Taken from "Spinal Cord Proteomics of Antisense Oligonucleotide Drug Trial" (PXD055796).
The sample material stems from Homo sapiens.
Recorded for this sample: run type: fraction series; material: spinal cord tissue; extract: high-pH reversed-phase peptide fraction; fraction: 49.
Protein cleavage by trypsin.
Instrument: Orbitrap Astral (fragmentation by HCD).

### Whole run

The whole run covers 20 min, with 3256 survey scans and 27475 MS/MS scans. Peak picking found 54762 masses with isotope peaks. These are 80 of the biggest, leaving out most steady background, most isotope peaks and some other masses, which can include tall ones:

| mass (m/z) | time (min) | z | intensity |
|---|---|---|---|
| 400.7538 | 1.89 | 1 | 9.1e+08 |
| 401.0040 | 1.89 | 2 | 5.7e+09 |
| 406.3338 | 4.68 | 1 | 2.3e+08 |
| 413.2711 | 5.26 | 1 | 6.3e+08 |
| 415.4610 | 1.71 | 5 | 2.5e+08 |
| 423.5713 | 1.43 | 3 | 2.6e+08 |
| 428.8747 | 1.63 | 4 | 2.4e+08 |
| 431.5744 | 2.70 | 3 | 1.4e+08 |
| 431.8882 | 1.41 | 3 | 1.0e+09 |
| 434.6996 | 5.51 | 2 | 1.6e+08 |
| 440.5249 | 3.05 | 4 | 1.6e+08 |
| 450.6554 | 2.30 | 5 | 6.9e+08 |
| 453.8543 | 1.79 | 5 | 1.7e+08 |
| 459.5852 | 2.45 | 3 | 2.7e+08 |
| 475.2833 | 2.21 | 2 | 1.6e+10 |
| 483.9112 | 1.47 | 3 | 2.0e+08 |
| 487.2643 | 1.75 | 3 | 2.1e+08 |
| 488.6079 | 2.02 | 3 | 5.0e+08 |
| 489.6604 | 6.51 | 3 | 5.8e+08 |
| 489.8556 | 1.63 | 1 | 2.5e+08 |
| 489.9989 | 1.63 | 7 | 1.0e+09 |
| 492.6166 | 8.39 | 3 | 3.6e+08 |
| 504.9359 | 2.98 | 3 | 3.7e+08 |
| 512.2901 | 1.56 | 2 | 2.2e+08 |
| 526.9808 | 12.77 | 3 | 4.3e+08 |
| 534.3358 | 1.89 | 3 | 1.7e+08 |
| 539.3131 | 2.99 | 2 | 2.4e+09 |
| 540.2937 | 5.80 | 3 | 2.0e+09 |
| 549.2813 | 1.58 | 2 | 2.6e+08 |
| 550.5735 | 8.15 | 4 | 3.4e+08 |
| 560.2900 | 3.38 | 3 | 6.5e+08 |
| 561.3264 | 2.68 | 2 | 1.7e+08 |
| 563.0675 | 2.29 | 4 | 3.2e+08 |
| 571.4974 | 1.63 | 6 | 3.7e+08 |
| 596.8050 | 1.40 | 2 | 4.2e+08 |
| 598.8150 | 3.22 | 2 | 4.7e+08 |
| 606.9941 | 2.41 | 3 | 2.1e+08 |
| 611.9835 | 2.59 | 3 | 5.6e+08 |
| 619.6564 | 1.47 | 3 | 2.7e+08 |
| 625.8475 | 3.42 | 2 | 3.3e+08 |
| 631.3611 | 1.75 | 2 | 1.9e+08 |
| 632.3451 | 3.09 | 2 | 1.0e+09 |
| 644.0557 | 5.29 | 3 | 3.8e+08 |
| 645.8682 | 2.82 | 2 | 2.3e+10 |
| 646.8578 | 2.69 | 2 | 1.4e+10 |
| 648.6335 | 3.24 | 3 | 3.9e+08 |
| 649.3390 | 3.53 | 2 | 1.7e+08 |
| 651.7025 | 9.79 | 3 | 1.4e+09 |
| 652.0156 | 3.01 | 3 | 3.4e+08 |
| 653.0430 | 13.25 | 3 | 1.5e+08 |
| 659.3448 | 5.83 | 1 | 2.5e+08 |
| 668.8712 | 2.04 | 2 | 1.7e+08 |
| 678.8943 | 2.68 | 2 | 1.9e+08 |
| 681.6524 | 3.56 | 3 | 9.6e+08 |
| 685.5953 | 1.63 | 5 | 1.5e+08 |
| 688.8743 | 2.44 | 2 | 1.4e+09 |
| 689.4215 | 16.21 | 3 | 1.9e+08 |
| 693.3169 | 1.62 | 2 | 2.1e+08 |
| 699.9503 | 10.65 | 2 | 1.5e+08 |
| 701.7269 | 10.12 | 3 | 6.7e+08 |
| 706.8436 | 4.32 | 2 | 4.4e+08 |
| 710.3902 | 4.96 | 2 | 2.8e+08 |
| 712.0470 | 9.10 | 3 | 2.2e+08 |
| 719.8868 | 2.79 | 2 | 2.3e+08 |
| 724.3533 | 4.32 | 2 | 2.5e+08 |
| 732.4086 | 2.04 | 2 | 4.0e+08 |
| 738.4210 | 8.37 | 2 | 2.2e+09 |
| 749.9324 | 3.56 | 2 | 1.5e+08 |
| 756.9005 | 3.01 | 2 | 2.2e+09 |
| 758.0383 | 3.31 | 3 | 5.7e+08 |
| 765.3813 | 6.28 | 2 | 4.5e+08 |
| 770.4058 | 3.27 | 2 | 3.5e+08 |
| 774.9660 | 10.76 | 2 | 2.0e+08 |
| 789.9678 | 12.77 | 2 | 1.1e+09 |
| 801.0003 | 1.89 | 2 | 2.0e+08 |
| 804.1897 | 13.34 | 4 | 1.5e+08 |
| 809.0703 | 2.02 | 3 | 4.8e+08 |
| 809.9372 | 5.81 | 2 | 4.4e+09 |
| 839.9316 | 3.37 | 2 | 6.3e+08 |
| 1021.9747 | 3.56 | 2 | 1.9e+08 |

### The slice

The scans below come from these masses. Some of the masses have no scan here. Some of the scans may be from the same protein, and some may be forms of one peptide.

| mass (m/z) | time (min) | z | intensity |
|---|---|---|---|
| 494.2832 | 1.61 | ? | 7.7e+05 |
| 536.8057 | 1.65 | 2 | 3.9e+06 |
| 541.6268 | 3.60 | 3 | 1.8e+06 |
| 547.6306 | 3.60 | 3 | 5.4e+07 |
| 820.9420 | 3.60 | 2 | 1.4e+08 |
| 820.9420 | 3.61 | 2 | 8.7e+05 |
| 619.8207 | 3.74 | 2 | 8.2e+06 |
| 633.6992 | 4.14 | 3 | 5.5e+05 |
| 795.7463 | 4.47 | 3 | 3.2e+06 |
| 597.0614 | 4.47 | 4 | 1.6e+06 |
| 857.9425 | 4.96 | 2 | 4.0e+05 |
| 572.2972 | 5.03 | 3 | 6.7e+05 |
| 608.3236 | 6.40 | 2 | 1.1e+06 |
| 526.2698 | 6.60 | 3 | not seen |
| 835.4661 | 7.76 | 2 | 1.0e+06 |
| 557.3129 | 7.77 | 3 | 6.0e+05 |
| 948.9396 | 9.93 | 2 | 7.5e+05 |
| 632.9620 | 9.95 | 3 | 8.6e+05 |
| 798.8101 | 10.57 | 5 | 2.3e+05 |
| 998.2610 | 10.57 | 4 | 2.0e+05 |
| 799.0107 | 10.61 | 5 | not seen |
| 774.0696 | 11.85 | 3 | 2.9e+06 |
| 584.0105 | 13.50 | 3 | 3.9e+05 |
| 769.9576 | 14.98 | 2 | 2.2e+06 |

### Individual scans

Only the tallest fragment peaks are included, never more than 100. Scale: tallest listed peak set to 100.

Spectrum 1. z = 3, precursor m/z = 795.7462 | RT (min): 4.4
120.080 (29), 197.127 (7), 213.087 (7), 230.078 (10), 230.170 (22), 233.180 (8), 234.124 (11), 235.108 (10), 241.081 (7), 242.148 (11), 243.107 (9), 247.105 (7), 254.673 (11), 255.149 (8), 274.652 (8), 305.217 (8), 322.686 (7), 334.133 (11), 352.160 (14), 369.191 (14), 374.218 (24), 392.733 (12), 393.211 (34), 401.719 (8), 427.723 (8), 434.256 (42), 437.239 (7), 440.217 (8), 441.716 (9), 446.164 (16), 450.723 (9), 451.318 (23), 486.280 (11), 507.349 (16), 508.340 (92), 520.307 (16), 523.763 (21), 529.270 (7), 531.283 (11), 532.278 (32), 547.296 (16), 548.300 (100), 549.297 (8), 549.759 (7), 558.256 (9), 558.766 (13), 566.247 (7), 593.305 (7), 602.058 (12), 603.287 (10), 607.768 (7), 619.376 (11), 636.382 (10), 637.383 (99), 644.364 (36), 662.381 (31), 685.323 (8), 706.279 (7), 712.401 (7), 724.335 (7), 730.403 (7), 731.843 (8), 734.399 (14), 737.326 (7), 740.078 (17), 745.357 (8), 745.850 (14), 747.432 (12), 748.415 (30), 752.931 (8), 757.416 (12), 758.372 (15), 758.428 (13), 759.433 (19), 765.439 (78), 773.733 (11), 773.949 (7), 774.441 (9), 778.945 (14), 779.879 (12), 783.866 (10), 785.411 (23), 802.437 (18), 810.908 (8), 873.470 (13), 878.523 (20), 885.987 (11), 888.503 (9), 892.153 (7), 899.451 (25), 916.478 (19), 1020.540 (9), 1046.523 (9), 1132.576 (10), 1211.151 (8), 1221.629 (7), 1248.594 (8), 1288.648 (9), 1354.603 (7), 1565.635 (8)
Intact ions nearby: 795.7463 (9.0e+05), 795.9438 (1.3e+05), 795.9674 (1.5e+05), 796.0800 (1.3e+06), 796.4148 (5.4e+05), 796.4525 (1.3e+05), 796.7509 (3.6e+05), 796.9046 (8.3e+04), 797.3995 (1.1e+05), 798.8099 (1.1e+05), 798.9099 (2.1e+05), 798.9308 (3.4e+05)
Best candidate: [+304.2071]-ENPR[+0.9840]NFSDNQLQEGK[+304.2071], probable, 90%
From: Transgelin-2 (TAGLN2, P37802)
Marked peaks: 120.080 = imm. F, 230.078 = internal DN, 235.108 = internal FS, 242.148 = internal QL, 243.107 = internal NQ, 254.673 = y2^2, 374.218 = y4-H2O^2, 393.211 = b4-NH3^2, 401.719 = b4^2, 434.256 = b1, 451.318 = y1, 508.340 = y2, 520.307 = a2, 523.763 = b6-NH3^2, 532.278 = b6^2, 548.300 = b2, 603.287 = internal PR[+0.9840]NFS, 619.376 = y3-H2O, 637.383 = y3, 745.357 = b10-H2O^2, 745.850 = b10-NH3^2, 747.432 = y4-H2O, 748.415 = y4-NH3, 765.439 = y4, 774.441 = a4, 785.411 = b4-NH3, 802.437 = b4, 810.908 = b11^2, 878.523 = y5, 899.451 = b5-NH3, 916.478 = b5, 1046.523 = b6-NH3, 1132.576 = b7-H2O

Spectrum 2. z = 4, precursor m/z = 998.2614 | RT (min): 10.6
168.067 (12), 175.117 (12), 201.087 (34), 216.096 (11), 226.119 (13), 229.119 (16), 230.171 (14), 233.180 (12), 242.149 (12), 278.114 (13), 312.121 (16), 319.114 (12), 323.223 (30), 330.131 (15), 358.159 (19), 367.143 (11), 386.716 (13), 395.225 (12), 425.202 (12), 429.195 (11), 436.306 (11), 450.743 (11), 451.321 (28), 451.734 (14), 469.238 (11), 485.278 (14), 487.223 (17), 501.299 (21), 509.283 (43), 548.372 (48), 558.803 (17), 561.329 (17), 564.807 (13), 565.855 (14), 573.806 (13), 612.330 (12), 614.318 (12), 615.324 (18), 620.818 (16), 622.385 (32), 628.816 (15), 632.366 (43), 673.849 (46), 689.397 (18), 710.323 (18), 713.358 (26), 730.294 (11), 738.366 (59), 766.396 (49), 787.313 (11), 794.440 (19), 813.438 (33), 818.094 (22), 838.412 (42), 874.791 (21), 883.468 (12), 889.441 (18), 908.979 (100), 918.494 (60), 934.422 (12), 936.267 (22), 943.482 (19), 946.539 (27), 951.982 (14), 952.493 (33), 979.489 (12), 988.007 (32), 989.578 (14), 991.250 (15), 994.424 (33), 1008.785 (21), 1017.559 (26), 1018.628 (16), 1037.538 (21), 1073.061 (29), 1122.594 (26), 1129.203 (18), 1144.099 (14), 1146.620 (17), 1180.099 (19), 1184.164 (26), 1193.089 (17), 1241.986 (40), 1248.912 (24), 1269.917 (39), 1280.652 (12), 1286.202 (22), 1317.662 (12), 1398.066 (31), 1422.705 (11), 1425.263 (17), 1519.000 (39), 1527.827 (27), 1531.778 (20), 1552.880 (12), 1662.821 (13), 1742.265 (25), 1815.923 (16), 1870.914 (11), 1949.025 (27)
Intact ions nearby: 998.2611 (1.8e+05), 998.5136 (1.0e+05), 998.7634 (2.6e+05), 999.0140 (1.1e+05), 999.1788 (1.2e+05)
Best candidate: [+304.2071]-GAQAGTQVEEAEAEAVAVASGTAGGDDGGASGRPLPK[+304.2071], probable, 90%
From: Anion exchange protein 2 (SLC4A2, P04920)
Marked peaks: 216.096 = internal ASG, 242.149 = internal AVA, 312.121 = internal EEA-H2O, 330.131 = internal EEA, 358.159 = internal VEE, 429.195 = internal VEEA, 451.321 = y1, 548.372 = y2, 561.329 = b3, 622.385 = y10^2, 632.366 = b4, 689.397 = b5, 794.440 = y14^2, 908.979 = y17^2, 918.494 = b7, 943.482 = y18-H2O^2, 952.493 = y18^2, 979.489 = y19-NH3^2, 988.007 = y19^2, 1017.559 = b8, 1037.538 = y20^2, 1073.061 = y21^2, 1122.594 = y22^2, 1146.620 = b9, 1422.705 = y28^2

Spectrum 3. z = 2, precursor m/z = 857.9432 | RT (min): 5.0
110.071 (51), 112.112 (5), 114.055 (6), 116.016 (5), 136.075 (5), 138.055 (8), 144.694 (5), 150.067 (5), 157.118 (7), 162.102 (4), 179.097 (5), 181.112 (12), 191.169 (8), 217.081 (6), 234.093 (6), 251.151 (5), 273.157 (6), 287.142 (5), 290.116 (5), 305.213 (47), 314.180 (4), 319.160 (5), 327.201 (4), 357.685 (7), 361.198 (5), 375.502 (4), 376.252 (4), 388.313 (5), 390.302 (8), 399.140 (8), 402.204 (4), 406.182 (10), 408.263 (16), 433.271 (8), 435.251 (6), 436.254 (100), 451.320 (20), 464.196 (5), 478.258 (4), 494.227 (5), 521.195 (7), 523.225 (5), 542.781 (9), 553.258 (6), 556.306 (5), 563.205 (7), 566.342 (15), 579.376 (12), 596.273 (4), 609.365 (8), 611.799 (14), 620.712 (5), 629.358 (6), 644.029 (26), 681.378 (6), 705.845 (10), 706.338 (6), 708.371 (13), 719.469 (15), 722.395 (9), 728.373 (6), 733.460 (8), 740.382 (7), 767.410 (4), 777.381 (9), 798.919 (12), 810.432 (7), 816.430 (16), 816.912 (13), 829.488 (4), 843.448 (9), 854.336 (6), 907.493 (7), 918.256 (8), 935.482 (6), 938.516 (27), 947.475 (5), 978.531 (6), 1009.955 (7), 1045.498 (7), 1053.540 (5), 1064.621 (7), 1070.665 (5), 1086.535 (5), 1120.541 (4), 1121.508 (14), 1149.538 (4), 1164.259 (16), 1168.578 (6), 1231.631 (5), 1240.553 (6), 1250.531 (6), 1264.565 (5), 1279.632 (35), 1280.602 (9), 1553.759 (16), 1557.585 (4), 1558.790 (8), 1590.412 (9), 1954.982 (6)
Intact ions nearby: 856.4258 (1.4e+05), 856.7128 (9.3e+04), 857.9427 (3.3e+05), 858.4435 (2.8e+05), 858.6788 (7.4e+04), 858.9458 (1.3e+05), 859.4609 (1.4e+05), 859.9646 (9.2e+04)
Best candidate: [+304.2071]-MPEDGLSDDK[+304.2071], confident, 99%
From: Caldesmon (CALD1, Q05682)
Marked peaks: 305.213 = whole tag, 408.263 = a1, 436.254 = b1, 451.320 = y1, 566.342 = y2, 681.378 = y3, 777.381 = b4, 938.516 = y6, 947.475 = b6, 1053.540 = y7, 1149.538 = b8, 1264.565 = b9, 1279.632 = y9

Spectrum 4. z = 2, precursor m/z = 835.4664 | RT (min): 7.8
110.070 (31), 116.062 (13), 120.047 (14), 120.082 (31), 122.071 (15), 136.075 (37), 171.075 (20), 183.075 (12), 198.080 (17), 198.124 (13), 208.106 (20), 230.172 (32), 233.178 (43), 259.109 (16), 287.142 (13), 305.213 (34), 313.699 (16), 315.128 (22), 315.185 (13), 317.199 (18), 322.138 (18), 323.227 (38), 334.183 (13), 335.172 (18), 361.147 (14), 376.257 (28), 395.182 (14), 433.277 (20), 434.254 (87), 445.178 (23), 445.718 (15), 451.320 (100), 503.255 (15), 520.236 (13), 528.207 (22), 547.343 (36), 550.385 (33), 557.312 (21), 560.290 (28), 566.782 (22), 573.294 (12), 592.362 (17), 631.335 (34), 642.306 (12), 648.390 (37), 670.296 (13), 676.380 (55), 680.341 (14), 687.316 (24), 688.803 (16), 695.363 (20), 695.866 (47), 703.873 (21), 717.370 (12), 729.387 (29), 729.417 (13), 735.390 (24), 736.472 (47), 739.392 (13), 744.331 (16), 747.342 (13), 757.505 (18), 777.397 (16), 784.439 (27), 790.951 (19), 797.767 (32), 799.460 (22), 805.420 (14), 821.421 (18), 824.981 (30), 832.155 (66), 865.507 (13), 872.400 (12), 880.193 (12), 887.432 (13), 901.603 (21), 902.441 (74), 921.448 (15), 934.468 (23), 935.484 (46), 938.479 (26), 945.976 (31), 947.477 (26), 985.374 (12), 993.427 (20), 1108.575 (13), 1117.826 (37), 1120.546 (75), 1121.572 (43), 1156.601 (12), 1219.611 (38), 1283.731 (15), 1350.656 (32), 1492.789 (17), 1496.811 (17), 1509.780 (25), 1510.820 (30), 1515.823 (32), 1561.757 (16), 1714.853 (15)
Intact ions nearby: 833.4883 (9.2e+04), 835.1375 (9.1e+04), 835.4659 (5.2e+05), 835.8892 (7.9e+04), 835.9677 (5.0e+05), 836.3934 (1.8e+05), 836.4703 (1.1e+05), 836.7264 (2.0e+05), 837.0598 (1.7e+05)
Best candidate: [+304.2071]-ELEEEWVK[+304.2071], confident, 99%
From: Cytoskeleton-associated protein 5 (CKAP5, Q14008)
Marked peaks: 305.213 = whole tag, 434.254 = b1, 451.320 = y1, 547.343 = b2, 550.385 = y2, 648.390 = a3, 676.380 = b3, 736.472 = y3, 805.420 = b4, 865.507 = y4, 934.468 = b5, 1120.546 = b6, 1219.611 = b7

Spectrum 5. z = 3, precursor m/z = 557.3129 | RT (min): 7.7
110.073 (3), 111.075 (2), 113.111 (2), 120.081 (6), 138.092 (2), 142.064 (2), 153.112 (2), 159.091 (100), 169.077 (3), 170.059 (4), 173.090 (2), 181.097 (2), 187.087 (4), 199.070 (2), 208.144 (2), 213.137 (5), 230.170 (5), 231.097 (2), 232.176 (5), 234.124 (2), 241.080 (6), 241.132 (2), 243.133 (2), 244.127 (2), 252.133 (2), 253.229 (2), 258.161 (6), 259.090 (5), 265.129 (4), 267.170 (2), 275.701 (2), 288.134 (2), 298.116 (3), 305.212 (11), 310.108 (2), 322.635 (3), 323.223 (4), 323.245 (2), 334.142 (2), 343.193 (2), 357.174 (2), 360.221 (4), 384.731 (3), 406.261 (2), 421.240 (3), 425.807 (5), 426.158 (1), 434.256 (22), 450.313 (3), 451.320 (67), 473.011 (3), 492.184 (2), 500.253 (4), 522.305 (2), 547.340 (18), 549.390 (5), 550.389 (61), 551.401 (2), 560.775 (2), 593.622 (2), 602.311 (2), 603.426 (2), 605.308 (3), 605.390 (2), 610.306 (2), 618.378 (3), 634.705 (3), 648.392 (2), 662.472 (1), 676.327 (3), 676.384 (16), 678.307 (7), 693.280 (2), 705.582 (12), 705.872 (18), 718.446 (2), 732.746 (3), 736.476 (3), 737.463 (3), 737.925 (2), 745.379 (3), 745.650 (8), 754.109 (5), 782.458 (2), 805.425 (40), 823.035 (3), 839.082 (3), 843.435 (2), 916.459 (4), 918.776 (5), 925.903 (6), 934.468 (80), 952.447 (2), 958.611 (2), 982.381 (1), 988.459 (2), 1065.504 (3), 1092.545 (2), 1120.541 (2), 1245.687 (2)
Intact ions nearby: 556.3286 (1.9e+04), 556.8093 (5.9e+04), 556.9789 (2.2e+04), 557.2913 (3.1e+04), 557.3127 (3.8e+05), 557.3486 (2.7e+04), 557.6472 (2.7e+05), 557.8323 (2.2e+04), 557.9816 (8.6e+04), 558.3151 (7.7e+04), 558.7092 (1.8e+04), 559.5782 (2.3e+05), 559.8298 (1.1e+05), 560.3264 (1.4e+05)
Same neutral mass as scan 4, at another charge and at about the same time. The peaks in common include scan 4's b2, b3, b4, b5, b6, y1, y2 and y3.
Best candidate: [+304.2071]-ELEEEWVK[+304.2071], confident, 99%
From: Cytoskeleton-associated protein 5 (CKAP5, Q14008)
Marked peaks: 159.091 = imm. W, 231.097 = internal EE-CO, 241.080 = internal EE-H2O, 243.133 = internal LE, 259.090 = internal EE, 275.701 = y2^2, 305.212 = whole tag, 360.221 = y3-NH3^2, 406.261 = a1, 434.256 = b1, 451.320 = y1, 547.340 = b2, 550.389 = y2, 648.392 = a3, 676.384 = b3, 736.476 = y3, 805.425 = b4, 916.459 = b5-H2O, 934.468 = b5, 1092.545 = a6, 1120.541 = b6

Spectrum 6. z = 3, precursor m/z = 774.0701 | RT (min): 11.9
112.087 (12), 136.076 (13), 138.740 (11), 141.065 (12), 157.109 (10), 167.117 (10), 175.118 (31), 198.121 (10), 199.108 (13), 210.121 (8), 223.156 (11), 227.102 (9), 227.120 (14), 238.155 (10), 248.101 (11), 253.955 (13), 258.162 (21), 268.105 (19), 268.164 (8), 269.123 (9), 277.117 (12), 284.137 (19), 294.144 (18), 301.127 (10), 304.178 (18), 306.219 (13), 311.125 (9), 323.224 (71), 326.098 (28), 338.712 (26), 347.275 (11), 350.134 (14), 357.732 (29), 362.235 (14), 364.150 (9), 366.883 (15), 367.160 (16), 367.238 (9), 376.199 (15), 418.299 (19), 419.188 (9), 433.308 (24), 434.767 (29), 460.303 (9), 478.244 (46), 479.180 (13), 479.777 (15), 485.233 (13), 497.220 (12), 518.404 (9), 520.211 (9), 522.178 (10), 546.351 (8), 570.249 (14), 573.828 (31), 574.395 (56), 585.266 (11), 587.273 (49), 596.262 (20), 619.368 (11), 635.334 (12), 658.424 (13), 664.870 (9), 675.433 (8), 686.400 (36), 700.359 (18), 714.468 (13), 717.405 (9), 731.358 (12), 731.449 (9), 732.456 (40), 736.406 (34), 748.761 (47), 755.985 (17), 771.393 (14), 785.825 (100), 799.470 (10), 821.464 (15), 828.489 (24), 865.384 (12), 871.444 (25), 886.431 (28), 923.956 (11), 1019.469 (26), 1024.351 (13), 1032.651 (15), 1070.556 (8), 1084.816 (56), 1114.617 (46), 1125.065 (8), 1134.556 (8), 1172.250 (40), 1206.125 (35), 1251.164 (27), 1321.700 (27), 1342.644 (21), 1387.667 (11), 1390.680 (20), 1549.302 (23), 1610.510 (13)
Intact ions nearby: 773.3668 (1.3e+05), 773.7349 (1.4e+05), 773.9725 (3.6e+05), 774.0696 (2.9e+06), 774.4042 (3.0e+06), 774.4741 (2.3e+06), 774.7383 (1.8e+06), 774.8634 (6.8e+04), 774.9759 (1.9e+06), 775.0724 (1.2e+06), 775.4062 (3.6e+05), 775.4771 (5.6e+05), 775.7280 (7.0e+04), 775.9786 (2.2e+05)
Best candidate: [+304.2071]-GVLTGPEYEALDALPDAER, confident, 99%
From: Nucleolar protein 3 (NOL3, O60936)
Marked peaks: 112.087 = imm. R-NH3, 136.076 = imm. Y, 157.109 = y1-H2O, 175.118 = y1, 294.144 = y5^2, 362.235 = b1, 433.308 = a2, 570.249 = y5-NH3, 574.395 = b3, 587.273 = y5, 675.433 = b4, 700.359 = y6, 732.456 = b5, 771.393 = y7, 865.384 = y16-NH3^2, 886.431 = y8, 1070.556 = y10, 1321.700 = b10

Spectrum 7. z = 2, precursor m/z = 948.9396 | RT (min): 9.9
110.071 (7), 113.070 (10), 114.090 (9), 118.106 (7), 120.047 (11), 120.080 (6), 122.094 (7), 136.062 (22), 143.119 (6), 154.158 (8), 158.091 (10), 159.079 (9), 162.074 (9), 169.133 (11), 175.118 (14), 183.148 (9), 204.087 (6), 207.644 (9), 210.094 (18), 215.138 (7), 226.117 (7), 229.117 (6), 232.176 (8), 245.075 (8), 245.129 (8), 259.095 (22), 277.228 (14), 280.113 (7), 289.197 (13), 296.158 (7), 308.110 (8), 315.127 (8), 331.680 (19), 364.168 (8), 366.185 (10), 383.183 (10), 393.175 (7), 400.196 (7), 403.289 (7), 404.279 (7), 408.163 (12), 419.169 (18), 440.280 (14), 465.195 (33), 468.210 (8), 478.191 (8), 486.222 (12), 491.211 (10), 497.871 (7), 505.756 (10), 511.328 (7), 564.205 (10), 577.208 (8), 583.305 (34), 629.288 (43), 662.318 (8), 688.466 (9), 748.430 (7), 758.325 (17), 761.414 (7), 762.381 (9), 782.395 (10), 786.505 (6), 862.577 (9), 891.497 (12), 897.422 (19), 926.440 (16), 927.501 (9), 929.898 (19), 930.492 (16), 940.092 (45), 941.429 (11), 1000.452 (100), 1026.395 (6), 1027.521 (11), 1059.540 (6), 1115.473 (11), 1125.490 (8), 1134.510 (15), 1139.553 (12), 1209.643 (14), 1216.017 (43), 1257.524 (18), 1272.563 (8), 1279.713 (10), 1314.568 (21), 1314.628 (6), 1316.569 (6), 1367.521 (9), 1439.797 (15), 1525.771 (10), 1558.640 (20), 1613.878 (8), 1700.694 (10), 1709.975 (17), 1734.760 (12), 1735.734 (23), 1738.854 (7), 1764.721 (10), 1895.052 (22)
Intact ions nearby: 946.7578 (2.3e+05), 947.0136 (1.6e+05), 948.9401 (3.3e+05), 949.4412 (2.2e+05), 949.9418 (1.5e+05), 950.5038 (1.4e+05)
Best candidate: [+304.2071]-YDAQDLEEFC[+57.0215]FR, confident, 99%
From: RCC1 and BTB domain-containing protein 2 (RCBTB2, O95199)
Marked peaks: 120.080 = imm. F, 158.091 = y1-NH3, 175.118 = y1, 315.127 = internal DAQ, 440.280 = a1, 465.195 = y3-NH3, 583.305 = b2, 629.288 = y4, 758.325 = y5, 782.395 = b4, 897.422 = b5, 1000.452 = y7, 1115.473 = y8, 1139.553 = b7, 1314.568 = y10, 1558.640 = b10-NH3

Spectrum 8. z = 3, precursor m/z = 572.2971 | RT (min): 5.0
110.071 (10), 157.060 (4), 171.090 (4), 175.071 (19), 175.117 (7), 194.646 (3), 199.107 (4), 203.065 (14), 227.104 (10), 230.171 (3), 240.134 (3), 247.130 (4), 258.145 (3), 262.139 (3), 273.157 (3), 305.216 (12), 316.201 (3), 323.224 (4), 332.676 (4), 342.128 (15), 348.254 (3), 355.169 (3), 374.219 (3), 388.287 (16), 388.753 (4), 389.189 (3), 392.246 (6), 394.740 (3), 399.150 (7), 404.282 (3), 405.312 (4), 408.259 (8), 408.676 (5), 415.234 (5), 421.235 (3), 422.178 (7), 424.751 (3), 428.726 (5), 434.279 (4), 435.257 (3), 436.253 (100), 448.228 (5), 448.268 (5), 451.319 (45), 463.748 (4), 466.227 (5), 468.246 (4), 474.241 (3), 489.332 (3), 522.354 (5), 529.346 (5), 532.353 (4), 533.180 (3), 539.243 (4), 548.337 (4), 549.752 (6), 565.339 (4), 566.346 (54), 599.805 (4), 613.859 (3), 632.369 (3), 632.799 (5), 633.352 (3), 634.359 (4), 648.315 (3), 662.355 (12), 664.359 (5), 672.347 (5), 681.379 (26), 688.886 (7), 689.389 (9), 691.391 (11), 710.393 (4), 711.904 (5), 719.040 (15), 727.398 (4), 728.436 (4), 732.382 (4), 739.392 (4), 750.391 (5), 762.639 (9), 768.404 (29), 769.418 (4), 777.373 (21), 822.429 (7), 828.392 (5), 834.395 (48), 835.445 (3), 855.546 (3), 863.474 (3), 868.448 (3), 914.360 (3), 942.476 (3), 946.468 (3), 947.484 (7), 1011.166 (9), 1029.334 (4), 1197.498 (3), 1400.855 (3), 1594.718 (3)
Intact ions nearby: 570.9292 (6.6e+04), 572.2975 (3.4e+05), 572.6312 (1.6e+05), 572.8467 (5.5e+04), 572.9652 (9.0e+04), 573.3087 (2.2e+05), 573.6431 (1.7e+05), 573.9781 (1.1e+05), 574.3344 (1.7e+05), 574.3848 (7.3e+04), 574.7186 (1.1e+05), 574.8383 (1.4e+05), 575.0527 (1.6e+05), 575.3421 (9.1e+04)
The same neutral mass as scan 3, in a different charge state and at about the same time. Recurring here: that scan's b1, b4, b6, y1, y2 and y3.
Best candidate: [+304.2071]-MPEDGLSDDK[+304.2071], confident, 99%
From: Caldesmon (CALD1, Q05682)
Marked peaks: 175.071 = internal SD-CO, 199.107 = internal PE-CO, 203.065 = internal SD, 227.104 = internal PE, 240.134 = internal GLS-H2O, 258.145 = internal GLS, 305.216 = whole tag, 332.676 = y3-NH3^2, 342.128 = internal PED, 399.150 = internal PEDG, 408.259 = a1, 436.253 = b1, 451.319 = y1, 548.337 = y2-H2O, 566.346 = y2, 634.359 = a3, 662.355 = b3, 664.359 = y3-NH3, 681.379 = y3, 750.391 = y4-H2O, 768.404 = y4, 777.373 = b4, 834.395 = b5, 863.474 = y5-H2O, 947.484 = b6

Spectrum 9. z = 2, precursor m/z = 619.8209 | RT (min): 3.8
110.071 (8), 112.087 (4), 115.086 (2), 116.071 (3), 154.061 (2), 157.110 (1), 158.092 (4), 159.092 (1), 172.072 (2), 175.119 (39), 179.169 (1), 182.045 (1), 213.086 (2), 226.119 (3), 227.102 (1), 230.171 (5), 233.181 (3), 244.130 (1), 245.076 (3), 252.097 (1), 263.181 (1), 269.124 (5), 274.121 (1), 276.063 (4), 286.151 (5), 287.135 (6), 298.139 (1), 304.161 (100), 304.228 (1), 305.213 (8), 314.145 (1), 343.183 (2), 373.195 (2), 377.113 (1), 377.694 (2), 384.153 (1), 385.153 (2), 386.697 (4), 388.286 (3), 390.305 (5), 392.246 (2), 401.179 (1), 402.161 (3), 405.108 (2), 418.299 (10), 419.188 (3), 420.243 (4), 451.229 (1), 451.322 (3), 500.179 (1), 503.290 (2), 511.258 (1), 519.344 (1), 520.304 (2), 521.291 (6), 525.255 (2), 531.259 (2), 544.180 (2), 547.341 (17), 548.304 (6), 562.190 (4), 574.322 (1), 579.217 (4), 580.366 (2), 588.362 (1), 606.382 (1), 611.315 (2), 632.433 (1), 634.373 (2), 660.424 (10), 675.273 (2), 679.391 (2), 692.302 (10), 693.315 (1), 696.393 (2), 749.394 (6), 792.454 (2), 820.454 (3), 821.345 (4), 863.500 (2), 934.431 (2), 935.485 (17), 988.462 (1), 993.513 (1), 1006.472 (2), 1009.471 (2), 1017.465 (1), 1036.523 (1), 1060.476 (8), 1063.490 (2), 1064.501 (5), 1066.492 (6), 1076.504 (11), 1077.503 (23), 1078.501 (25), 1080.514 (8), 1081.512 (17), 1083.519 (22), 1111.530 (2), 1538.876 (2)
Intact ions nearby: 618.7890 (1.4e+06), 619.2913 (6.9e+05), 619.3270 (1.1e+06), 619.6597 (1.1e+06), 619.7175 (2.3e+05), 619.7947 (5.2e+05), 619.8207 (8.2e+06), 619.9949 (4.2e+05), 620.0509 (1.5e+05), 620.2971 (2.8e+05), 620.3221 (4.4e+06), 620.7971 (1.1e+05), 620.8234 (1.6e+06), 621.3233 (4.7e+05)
Best candidate: [+304.2071]-LELC[+57.0215]DER, confident, 99%
From: Cytochrome b-c1 complex subunit 6, mitochondrial (UQCRH, P07919)
Marked peaks: 112.087 = imm. R-NH3, 157.110 = y1-H2O, 158.092 = y1-NH3, 175.119 = y1, 245.076 = internal DE, 274.121 = internal LC[+57.0215], 276.063 = internal C[+57.0215]D, 286.151 = y2-H2O, 287.135 = y2-NH3, 304.161 = y2, 305.213 = whole tag, 390.305 = a1, 401.179 = y3-H2O, 402.161 = y3-NH3, 405.108 = internal C[+57.0215]DE, 418.299 = b1, 419.188 = y3, 519.344 = a2, 547.341 = b2, 562.190 = y4-NH3, 579.217 = y4, 632.433 = a3, 660.424 = b3, 675.273 = y5-NH3, 692.302 = y5, 820.454 = b4, 821.345 = y6, 935.485 = b5

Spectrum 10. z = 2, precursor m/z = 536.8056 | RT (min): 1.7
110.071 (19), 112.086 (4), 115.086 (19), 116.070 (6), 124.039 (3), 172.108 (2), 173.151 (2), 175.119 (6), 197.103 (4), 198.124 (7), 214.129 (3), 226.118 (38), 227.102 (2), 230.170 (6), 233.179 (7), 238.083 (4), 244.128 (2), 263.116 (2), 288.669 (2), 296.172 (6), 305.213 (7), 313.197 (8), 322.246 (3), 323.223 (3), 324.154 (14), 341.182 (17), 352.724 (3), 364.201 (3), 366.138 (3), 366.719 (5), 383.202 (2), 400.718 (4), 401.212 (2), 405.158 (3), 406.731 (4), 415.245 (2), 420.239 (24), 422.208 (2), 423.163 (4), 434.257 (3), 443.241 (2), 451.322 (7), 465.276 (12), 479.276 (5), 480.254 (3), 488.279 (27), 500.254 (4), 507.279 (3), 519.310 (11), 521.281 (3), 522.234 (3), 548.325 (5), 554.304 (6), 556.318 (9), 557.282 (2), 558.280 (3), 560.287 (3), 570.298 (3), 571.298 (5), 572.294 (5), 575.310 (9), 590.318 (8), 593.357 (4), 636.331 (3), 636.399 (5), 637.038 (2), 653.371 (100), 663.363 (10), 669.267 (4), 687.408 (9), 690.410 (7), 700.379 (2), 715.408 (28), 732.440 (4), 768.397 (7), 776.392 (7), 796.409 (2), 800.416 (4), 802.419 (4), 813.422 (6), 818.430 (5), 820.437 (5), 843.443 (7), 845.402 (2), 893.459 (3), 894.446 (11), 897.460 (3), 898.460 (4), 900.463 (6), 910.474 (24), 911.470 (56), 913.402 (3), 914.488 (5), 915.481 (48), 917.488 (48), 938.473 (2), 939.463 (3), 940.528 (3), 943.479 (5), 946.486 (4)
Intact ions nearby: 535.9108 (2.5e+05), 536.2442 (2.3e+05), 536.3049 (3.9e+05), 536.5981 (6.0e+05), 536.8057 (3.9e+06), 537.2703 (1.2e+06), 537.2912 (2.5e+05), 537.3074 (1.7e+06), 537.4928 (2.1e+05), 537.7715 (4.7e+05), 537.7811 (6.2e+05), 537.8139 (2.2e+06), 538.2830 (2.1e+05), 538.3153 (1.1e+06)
Best candidate: [+304.2071]-DVGRPQP, probable, 90%
From: Transgelin-2 (TAGLN2, P37802)
Marked peaks: 112.086 = imm. R-NH3, 116.070 = y1, 226.118 = y2-H2O, 227.102 = y2-NH3, 244.128 = y2, 305.213 = whole tag, 313.197 = internal VGR, 324.154 = y3-NH3, 341.182 = y3, 366.719 = b4^2, 406.731 = b5-NH3^2, 415.245 = b5^2, 420.239 = b1, 479.276 = b6^2, 480.254 = y4-NH3, 519.310 = b2, 554.304 = y5, 653.371 = y6, 715.408 = b4-NH3

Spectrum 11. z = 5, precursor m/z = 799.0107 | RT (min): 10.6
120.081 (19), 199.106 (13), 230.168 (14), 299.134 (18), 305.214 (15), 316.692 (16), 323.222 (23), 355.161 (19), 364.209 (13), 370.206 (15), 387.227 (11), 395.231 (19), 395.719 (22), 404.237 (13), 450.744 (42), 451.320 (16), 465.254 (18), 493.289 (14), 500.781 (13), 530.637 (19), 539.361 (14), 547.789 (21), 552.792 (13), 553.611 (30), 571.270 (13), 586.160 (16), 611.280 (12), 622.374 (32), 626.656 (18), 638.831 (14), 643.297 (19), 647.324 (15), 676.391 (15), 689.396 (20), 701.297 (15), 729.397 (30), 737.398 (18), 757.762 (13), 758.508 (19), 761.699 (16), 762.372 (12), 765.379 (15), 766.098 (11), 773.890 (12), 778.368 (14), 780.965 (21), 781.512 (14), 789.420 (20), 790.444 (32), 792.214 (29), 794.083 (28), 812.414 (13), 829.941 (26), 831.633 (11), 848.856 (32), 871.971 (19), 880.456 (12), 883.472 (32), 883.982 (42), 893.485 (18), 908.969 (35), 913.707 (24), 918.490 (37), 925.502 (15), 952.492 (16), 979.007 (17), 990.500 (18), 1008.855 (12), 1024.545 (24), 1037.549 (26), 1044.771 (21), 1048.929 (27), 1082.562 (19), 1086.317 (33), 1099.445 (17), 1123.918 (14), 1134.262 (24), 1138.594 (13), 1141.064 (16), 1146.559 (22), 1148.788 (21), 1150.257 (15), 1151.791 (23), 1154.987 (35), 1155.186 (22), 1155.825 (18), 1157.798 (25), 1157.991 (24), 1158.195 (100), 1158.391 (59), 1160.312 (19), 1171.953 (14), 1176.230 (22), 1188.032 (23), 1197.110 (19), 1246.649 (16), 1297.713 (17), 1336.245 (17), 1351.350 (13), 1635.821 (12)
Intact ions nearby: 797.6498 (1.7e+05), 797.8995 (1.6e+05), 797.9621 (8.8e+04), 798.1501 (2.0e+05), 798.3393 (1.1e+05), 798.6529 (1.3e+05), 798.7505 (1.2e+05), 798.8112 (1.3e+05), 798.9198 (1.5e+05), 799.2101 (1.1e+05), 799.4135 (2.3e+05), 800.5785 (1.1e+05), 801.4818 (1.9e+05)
Best candidate: [+304.2071]-GAQAGTQVEEAEAEAVAVASGTAGGDDGGASGRPLPK[+304.2071] with an M+1 precursor, probable, 90%
From: Anion exchange protein 2 (SLC4A2, P04920)
Marked peaks: 305.214 = whole tag, 451.320 = y1, 622.374 = y10^2, 689.396 = b5, 737.398 = y12^2, 758.508 = y4, 790.444 = b6, 829.941 = y15^2, 871.971 = y16-NH3^2, 880.456 = y16^2, 908.969 = y17^2, 918.490 = b7, 952.492 = y18^2, 979.007 = y19-H2O^2, 1037.549 = y20^2

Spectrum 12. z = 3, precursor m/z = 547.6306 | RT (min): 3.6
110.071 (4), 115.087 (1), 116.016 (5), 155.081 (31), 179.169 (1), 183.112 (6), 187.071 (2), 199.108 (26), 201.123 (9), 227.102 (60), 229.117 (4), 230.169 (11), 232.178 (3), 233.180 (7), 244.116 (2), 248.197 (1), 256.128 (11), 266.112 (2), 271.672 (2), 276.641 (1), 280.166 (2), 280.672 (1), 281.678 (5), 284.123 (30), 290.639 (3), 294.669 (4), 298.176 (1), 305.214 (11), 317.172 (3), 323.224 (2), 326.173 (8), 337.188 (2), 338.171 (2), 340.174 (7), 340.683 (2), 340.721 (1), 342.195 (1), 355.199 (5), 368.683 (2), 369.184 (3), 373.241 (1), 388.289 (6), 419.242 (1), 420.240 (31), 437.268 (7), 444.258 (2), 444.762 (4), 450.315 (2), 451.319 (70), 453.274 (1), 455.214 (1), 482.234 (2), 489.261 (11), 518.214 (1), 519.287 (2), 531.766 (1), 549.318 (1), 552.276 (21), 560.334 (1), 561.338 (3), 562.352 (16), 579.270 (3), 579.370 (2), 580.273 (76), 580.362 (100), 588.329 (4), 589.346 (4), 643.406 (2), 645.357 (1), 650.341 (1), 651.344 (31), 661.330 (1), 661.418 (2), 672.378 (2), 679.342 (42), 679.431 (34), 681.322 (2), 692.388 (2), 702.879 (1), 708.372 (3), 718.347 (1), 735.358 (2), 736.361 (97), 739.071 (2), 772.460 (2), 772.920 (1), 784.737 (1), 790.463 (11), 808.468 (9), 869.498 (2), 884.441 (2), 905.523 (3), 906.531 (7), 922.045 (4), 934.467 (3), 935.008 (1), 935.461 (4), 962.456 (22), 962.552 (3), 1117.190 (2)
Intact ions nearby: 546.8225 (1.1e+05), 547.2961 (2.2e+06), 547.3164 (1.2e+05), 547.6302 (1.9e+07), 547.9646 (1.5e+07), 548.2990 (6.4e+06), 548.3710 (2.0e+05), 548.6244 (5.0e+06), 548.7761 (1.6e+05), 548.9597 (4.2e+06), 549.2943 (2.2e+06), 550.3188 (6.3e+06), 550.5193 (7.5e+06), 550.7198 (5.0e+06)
Best candidate: [+304.2071]-DC[+57.0215]VGPEVEK[+304.2071], confident, 99%
From: Phosphoglycerate kinase 1 (PGK1, P00558)
Marked peaks: 155.081 = internal GP, 199.108 = internal PE-CO, 201.123 = internal EV-CO, 227.102 = internal PE, 229.117 = internal EV, 266.112 = internal GPE-H2O, 281.678 = y2-H2O^2, 284.123 = internal GPE, 305.214 = whole tag, 326.173 = internal PEV, 420.240 = b1, 444.258 = y5-H2O^2, 451.319 = y1, 455.214 = internal PEVE, 552.276 = a2, 562.352 = y2-H2O, 580.273 = b2, 580.362 = y2, 651.344 = a3, 661.330 = b3-H2O, 661.418 = y3-H2O, 679.342 = b3, 679.431 = y3, 718.347 = b4-H2O, 736.361 = b4, 790.463 = y4-H2O, 808.468 = y4, 905.523 = y5, 934.467 = a6, 962.456 = b6, 962.552 = y6

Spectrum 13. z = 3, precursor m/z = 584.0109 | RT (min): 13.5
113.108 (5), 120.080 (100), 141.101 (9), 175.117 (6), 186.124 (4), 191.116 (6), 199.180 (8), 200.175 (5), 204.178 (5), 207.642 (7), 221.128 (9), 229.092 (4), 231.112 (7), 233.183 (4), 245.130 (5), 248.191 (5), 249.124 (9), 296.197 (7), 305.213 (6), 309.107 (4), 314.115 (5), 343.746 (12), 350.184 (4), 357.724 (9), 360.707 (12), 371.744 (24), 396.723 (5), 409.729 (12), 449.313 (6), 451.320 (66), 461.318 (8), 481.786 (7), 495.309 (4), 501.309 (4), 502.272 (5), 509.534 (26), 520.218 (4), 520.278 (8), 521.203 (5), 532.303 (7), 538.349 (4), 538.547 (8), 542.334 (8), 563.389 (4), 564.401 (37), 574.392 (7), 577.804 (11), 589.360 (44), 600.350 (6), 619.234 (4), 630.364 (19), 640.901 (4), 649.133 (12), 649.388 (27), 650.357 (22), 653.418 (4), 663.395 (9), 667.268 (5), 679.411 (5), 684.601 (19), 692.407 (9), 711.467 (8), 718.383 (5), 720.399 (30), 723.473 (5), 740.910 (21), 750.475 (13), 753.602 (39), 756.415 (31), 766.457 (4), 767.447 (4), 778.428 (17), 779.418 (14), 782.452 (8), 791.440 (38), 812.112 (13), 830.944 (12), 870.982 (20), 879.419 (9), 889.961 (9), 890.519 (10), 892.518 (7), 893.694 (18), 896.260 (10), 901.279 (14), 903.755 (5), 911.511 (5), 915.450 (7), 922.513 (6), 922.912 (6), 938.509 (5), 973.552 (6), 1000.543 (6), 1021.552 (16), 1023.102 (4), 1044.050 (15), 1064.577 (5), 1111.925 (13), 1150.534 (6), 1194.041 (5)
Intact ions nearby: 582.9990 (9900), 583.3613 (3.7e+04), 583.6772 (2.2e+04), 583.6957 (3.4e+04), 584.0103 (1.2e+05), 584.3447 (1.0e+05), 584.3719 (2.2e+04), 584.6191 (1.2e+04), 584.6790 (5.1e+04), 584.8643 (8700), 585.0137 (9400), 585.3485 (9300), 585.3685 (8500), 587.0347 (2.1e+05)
Best candidate: [+304.2071]-IGGGMAFTFLK[+304.2071], confident, 99%
From: Phosphoglycerate kinase 1 (PGK1, P00558)
Marked peaks: 120.080 = imm. F, 305.213 = whole tag, 451.320 = y1, 564.401 = y2, 589.360 = b4, 692.407 = a5, 711.467 = y3, 720.399 = b5, 791.440 = b6, 938.509 = b7, 1021.552 = b8-H2O

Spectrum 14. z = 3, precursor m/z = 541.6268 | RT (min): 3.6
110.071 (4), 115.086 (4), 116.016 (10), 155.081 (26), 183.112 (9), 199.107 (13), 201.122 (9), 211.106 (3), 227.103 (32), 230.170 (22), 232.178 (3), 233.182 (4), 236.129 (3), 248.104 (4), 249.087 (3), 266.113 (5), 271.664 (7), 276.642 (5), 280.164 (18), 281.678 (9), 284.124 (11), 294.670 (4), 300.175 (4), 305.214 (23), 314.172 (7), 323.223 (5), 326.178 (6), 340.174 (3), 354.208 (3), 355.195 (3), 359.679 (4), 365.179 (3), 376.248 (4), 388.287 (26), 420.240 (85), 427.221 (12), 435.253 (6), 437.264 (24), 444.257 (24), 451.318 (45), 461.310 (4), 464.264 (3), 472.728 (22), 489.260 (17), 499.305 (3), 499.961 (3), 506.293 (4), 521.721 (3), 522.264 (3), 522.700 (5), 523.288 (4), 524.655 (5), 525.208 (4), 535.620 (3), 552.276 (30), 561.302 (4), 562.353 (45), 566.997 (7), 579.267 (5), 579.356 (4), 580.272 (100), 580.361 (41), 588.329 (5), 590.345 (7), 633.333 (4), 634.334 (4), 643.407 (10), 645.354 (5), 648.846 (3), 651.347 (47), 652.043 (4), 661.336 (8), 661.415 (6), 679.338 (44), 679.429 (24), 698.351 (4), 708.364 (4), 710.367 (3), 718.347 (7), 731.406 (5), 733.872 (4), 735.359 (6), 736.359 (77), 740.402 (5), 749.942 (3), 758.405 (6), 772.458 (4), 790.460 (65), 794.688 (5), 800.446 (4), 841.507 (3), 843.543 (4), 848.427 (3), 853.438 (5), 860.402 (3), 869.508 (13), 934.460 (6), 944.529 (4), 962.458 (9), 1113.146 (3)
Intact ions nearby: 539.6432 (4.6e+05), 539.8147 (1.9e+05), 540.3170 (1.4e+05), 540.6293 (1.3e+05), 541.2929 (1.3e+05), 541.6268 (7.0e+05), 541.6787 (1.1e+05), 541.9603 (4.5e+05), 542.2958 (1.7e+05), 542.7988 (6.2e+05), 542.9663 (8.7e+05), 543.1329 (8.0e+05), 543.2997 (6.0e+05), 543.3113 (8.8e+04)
Relative to scan 12, this peptide measures about 18.01 Da lighter. The peaks in common include scan 12's b1, b2, b3, b4, y1, y2 and y3. Shifted by that mass: that scan's y4 to 790.460, y6 to 944.529.
Best candidate: [+304.2071]-DC[+57.0215]VGPE[-18.0106]VEK[+304.2071], likely, 80%; alternatively [+304.2071]-DC[+57.0215]VGPEVE[-18.0106]K[+304.2071], unlikely, 10%
From: Phosphoglycerate kinase 1 (PGK1, P00558)
Marked peaks for the leading candidate: 155.081 = internal GP, 183.112 = internal E[-18.0106]V-CO, 211.106 = internal E[-18.0106]V, 248.104 = internal GPE[-18.0106]-H2O, 266.113 = internal GPE[-18.0106], 281.678 = y2-H2O^2, 305.214 = whole tag, 365.179 = internal VGPE[-18.0106], 420.240 = b1, 435.253 = y5-H2O^2, 444.257 = y5^2, 451.318 = y1, 535.620 = precursor-H2O^3, 552.276 = a2, 562.353 = y2-H2O, 580.272 = b2, 580.361 = y2, 651.347 = a3, 661.415 = y3-H2O, 679.338 = b3, 679.429 = y3, 708.364 = a4, 718.347 = b4-H2O, 736.359 = b4, 790.460 = y4, 869.508 = y5-H2O, 944.529 = y6

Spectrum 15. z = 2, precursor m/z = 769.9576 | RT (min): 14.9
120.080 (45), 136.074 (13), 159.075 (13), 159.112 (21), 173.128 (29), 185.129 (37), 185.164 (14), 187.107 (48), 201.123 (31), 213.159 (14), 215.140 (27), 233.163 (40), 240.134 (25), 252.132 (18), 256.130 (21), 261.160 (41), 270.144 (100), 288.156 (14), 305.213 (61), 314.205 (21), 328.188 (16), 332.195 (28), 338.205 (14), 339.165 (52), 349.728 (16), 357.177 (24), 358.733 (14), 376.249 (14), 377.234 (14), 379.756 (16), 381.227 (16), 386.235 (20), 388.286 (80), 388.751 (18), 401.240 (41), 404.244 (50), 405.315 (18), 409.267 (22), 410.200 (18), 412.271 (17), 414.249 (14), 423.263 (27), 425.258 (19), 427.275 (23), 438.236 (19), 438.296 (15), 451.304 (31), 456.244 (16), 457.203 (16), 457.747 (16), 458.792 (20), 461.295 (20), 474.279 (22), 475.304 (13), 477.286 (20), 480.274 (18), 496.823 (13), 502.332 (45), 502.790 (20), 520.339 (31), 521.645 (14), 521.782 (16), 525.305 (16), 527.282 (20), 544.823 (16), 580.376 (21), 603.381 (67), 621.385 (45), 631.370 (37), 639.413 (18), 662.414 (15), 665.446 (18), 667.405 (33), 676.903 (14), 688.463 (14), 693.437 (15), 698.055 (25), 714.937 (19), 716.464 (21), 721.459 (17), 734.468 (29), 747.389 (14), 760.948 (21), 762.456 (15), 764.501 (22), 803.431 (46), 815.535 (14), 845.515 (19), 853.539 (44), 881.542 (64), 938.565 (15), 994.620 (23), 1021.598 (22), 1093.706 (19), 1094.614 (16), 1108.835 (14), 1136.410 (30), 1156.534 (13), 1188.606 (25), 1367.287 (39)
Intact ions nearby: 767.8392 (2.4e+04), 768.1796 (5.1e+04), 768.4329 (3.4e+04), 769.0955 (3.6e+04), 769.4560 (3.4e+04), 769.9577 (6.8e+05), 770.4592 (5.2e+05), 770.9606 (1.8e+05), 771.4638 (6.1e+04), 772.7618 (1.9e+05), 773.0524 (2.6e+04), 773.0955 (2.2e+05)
Best candidate: unknown

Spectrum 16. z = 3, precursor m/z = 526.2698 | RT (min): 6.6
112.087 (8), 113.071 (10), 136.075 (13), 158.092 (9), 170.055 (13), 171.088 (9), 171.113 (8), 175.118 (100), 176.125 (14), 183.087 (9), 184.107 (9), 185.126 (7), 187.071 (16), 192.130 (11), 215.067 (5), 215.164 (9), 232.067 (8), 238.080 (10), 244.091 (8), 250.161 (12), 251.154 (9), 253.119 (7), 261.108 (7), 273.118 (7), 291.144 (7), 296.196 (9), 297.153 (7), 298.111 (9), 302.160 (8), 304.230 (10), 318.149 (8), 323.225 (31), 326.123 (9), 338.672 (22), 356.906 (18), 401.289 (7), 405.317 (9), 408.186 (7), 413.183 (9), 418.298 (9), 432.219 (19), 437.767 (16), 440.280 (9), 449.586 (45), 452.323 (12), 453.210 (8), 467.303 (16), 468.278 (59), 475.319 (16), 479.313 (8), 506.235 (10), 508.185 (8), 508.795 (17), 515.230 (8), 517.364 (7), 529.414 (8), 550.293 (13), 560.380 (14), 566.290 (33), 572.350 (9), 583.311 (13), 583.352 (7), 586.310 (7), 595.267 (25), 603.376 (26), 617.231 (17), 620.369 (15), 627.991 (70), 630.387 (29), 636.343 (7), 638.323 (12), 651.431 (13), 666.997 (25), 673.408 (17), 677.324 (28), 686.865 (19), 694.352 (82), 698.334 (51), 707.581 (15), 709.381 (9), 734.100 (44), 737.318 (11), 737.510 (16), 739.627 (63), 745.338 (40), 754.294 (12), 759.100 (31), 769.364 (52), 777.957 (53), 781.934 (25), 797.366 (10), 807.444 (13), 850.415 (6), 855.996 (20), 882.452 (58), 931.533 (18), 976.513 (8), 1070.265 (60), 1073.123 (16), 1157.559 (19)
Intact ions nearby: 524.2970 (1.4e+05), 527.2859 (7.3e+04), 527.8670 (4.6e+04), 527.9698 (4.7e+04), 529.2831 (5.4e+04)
Best candidate: [+304.2071]-YDDAIQLYDR with an M+1 precursor, confident, 99%
From: ER membrane protein complex subunit 2 (EMC2, Q15006)
Marked peaks: 112.087 = imm. R-NH3, 136.075 = imm. Y, 158.092 = y1-NH3, 175.118 = y1, 273.118 = y2-NH3, 338.672 = y5-H2O^2, 440.280 = a1, 453.210 = y3, 468.278 = b1, 566.290 = y4, 583.311 = b2, 677.324 = y5-NH3, 694.352 = y5, 698.334 = b3, 769.364 = b4, 807.444 = y6, 882.452 = b5

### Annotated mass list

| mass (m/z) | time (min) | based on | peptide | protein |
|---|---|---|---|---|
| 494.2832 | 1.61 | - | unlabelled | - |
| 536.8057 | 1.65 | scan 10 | [+304.2071]-DVGRPQP | TAGLN2 |
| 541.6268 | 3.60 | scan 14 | [+304.2071]-DC[+57.0215]VGPE[-18.0106]VEK[+304.2071] (site uncertain) | PGK1 |
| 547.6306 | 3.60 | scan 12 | [+304.2071]-DC[+57.0215]VGPEVEK[+304.2071] | PGK1 |
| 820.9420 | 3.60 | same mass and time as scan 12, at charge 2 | [+304.2071]-DC[+57.0215]VGPEVEK[+304.2071] | PGK1 |
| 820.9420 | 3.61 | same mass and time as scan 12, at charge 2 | [+304.2071]-DC[+57.0215]VGPEVEK[+304.2071] | PGK1 |
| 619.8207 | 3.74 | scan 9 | [+304.2071]-LELC[+57.0215]DER | UQCRH |
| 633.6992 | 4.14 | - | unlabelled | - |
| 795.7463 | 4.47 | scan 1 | [+304.2071]-ENPR[+0.9840]NFSDNQLQEGK[+304.2071] | TAGLN2 |
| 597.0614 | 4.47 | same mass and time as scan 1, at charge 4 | [+304.2071]-ENPR[+0.9840]NFSDNQLQEGK[+304.2071] | TAGLN2 |
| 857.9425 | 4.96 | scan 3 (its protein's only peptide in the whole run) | [+304.2071]-MPEDGLSDDK[+304.2071] | CALD1 (rests on one peptide) |
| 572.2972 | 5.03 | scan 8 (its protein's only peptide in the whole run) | [+304.2071]-MPEDGLSDDK[+304.2071] | CALD1 (rests on one peptide) |
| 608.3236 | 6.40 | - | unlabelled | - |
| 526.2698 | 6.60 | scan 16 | [+304.2071]-YDDAIQLYDR with an M+1 precursor | EMC2 |
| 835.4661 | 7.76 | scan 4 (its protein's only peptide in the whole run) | [+304.2071]-ELEEEWVK[+304.2071] | CKAP5 (rests on one peptide) |
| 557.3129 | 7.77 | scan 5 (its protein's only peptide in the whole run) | [+304.2071]-ELEEEWVK[+304.2071] | CKAP5 (rests on one peptide) |
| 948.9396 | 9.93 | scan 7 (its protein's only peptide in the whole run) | [+304.2071]-YDAQDLEEFC[+57.0215]FR | RCBTB2 (rests on one peptide) |
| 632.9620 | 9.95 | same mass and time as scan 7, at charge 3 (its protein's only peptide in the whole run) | [+304.2071]-YDAQDLEEFC[+57.0215]FR | RCBTB2 (rests on one peptide) |
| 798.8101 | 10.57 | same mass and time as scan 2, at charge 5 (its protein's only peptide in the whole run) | [+304.2071]-GAQAGTQVEEAEAEAVAVASGTAGGDDGGASGRPLPK[+304.2071] | SLC4A2 (rests on one peptide) |
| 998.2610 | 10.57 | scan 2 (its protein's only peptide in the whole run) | [+304.2071]-GAQAGTQVEEAEAEAVAVASGTAGGDDGGASGRPLPK[+304.2071] | SLC4A2 (rests on one peptide) |
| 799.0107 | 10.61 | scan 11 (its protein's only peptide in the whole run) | [+304.2071]-GAQAGTQVEEAEAEAVAVASGTAGGDDGGASGRPLPK[+304.2071] with an M+1 precursor | SLC4A2 (rests on one peptide) |
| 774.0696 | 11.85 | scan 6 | [+304.2071]-GVLTGPEYEALDALPDAER | NOL3 |
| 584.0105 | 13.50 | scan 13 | [+304.2071]-IGGGMAFTFLK[+304.2071] | PGK1 |
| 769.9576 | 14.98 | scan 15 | unlabelled | - |

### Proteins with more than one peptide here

- Scans 1 and 10: 2 peptides of Transgelin-2 (TAGLN2, P37802). These scans cover residues 41-47 and 157-171 of its 199 residues.
- Scans 12, 13 and 14: 2 peptides of Phosphoglycerate kinase 1 (PGK1, P00558). These scans cover residues 98-106 and 236-246 of its 417 residues.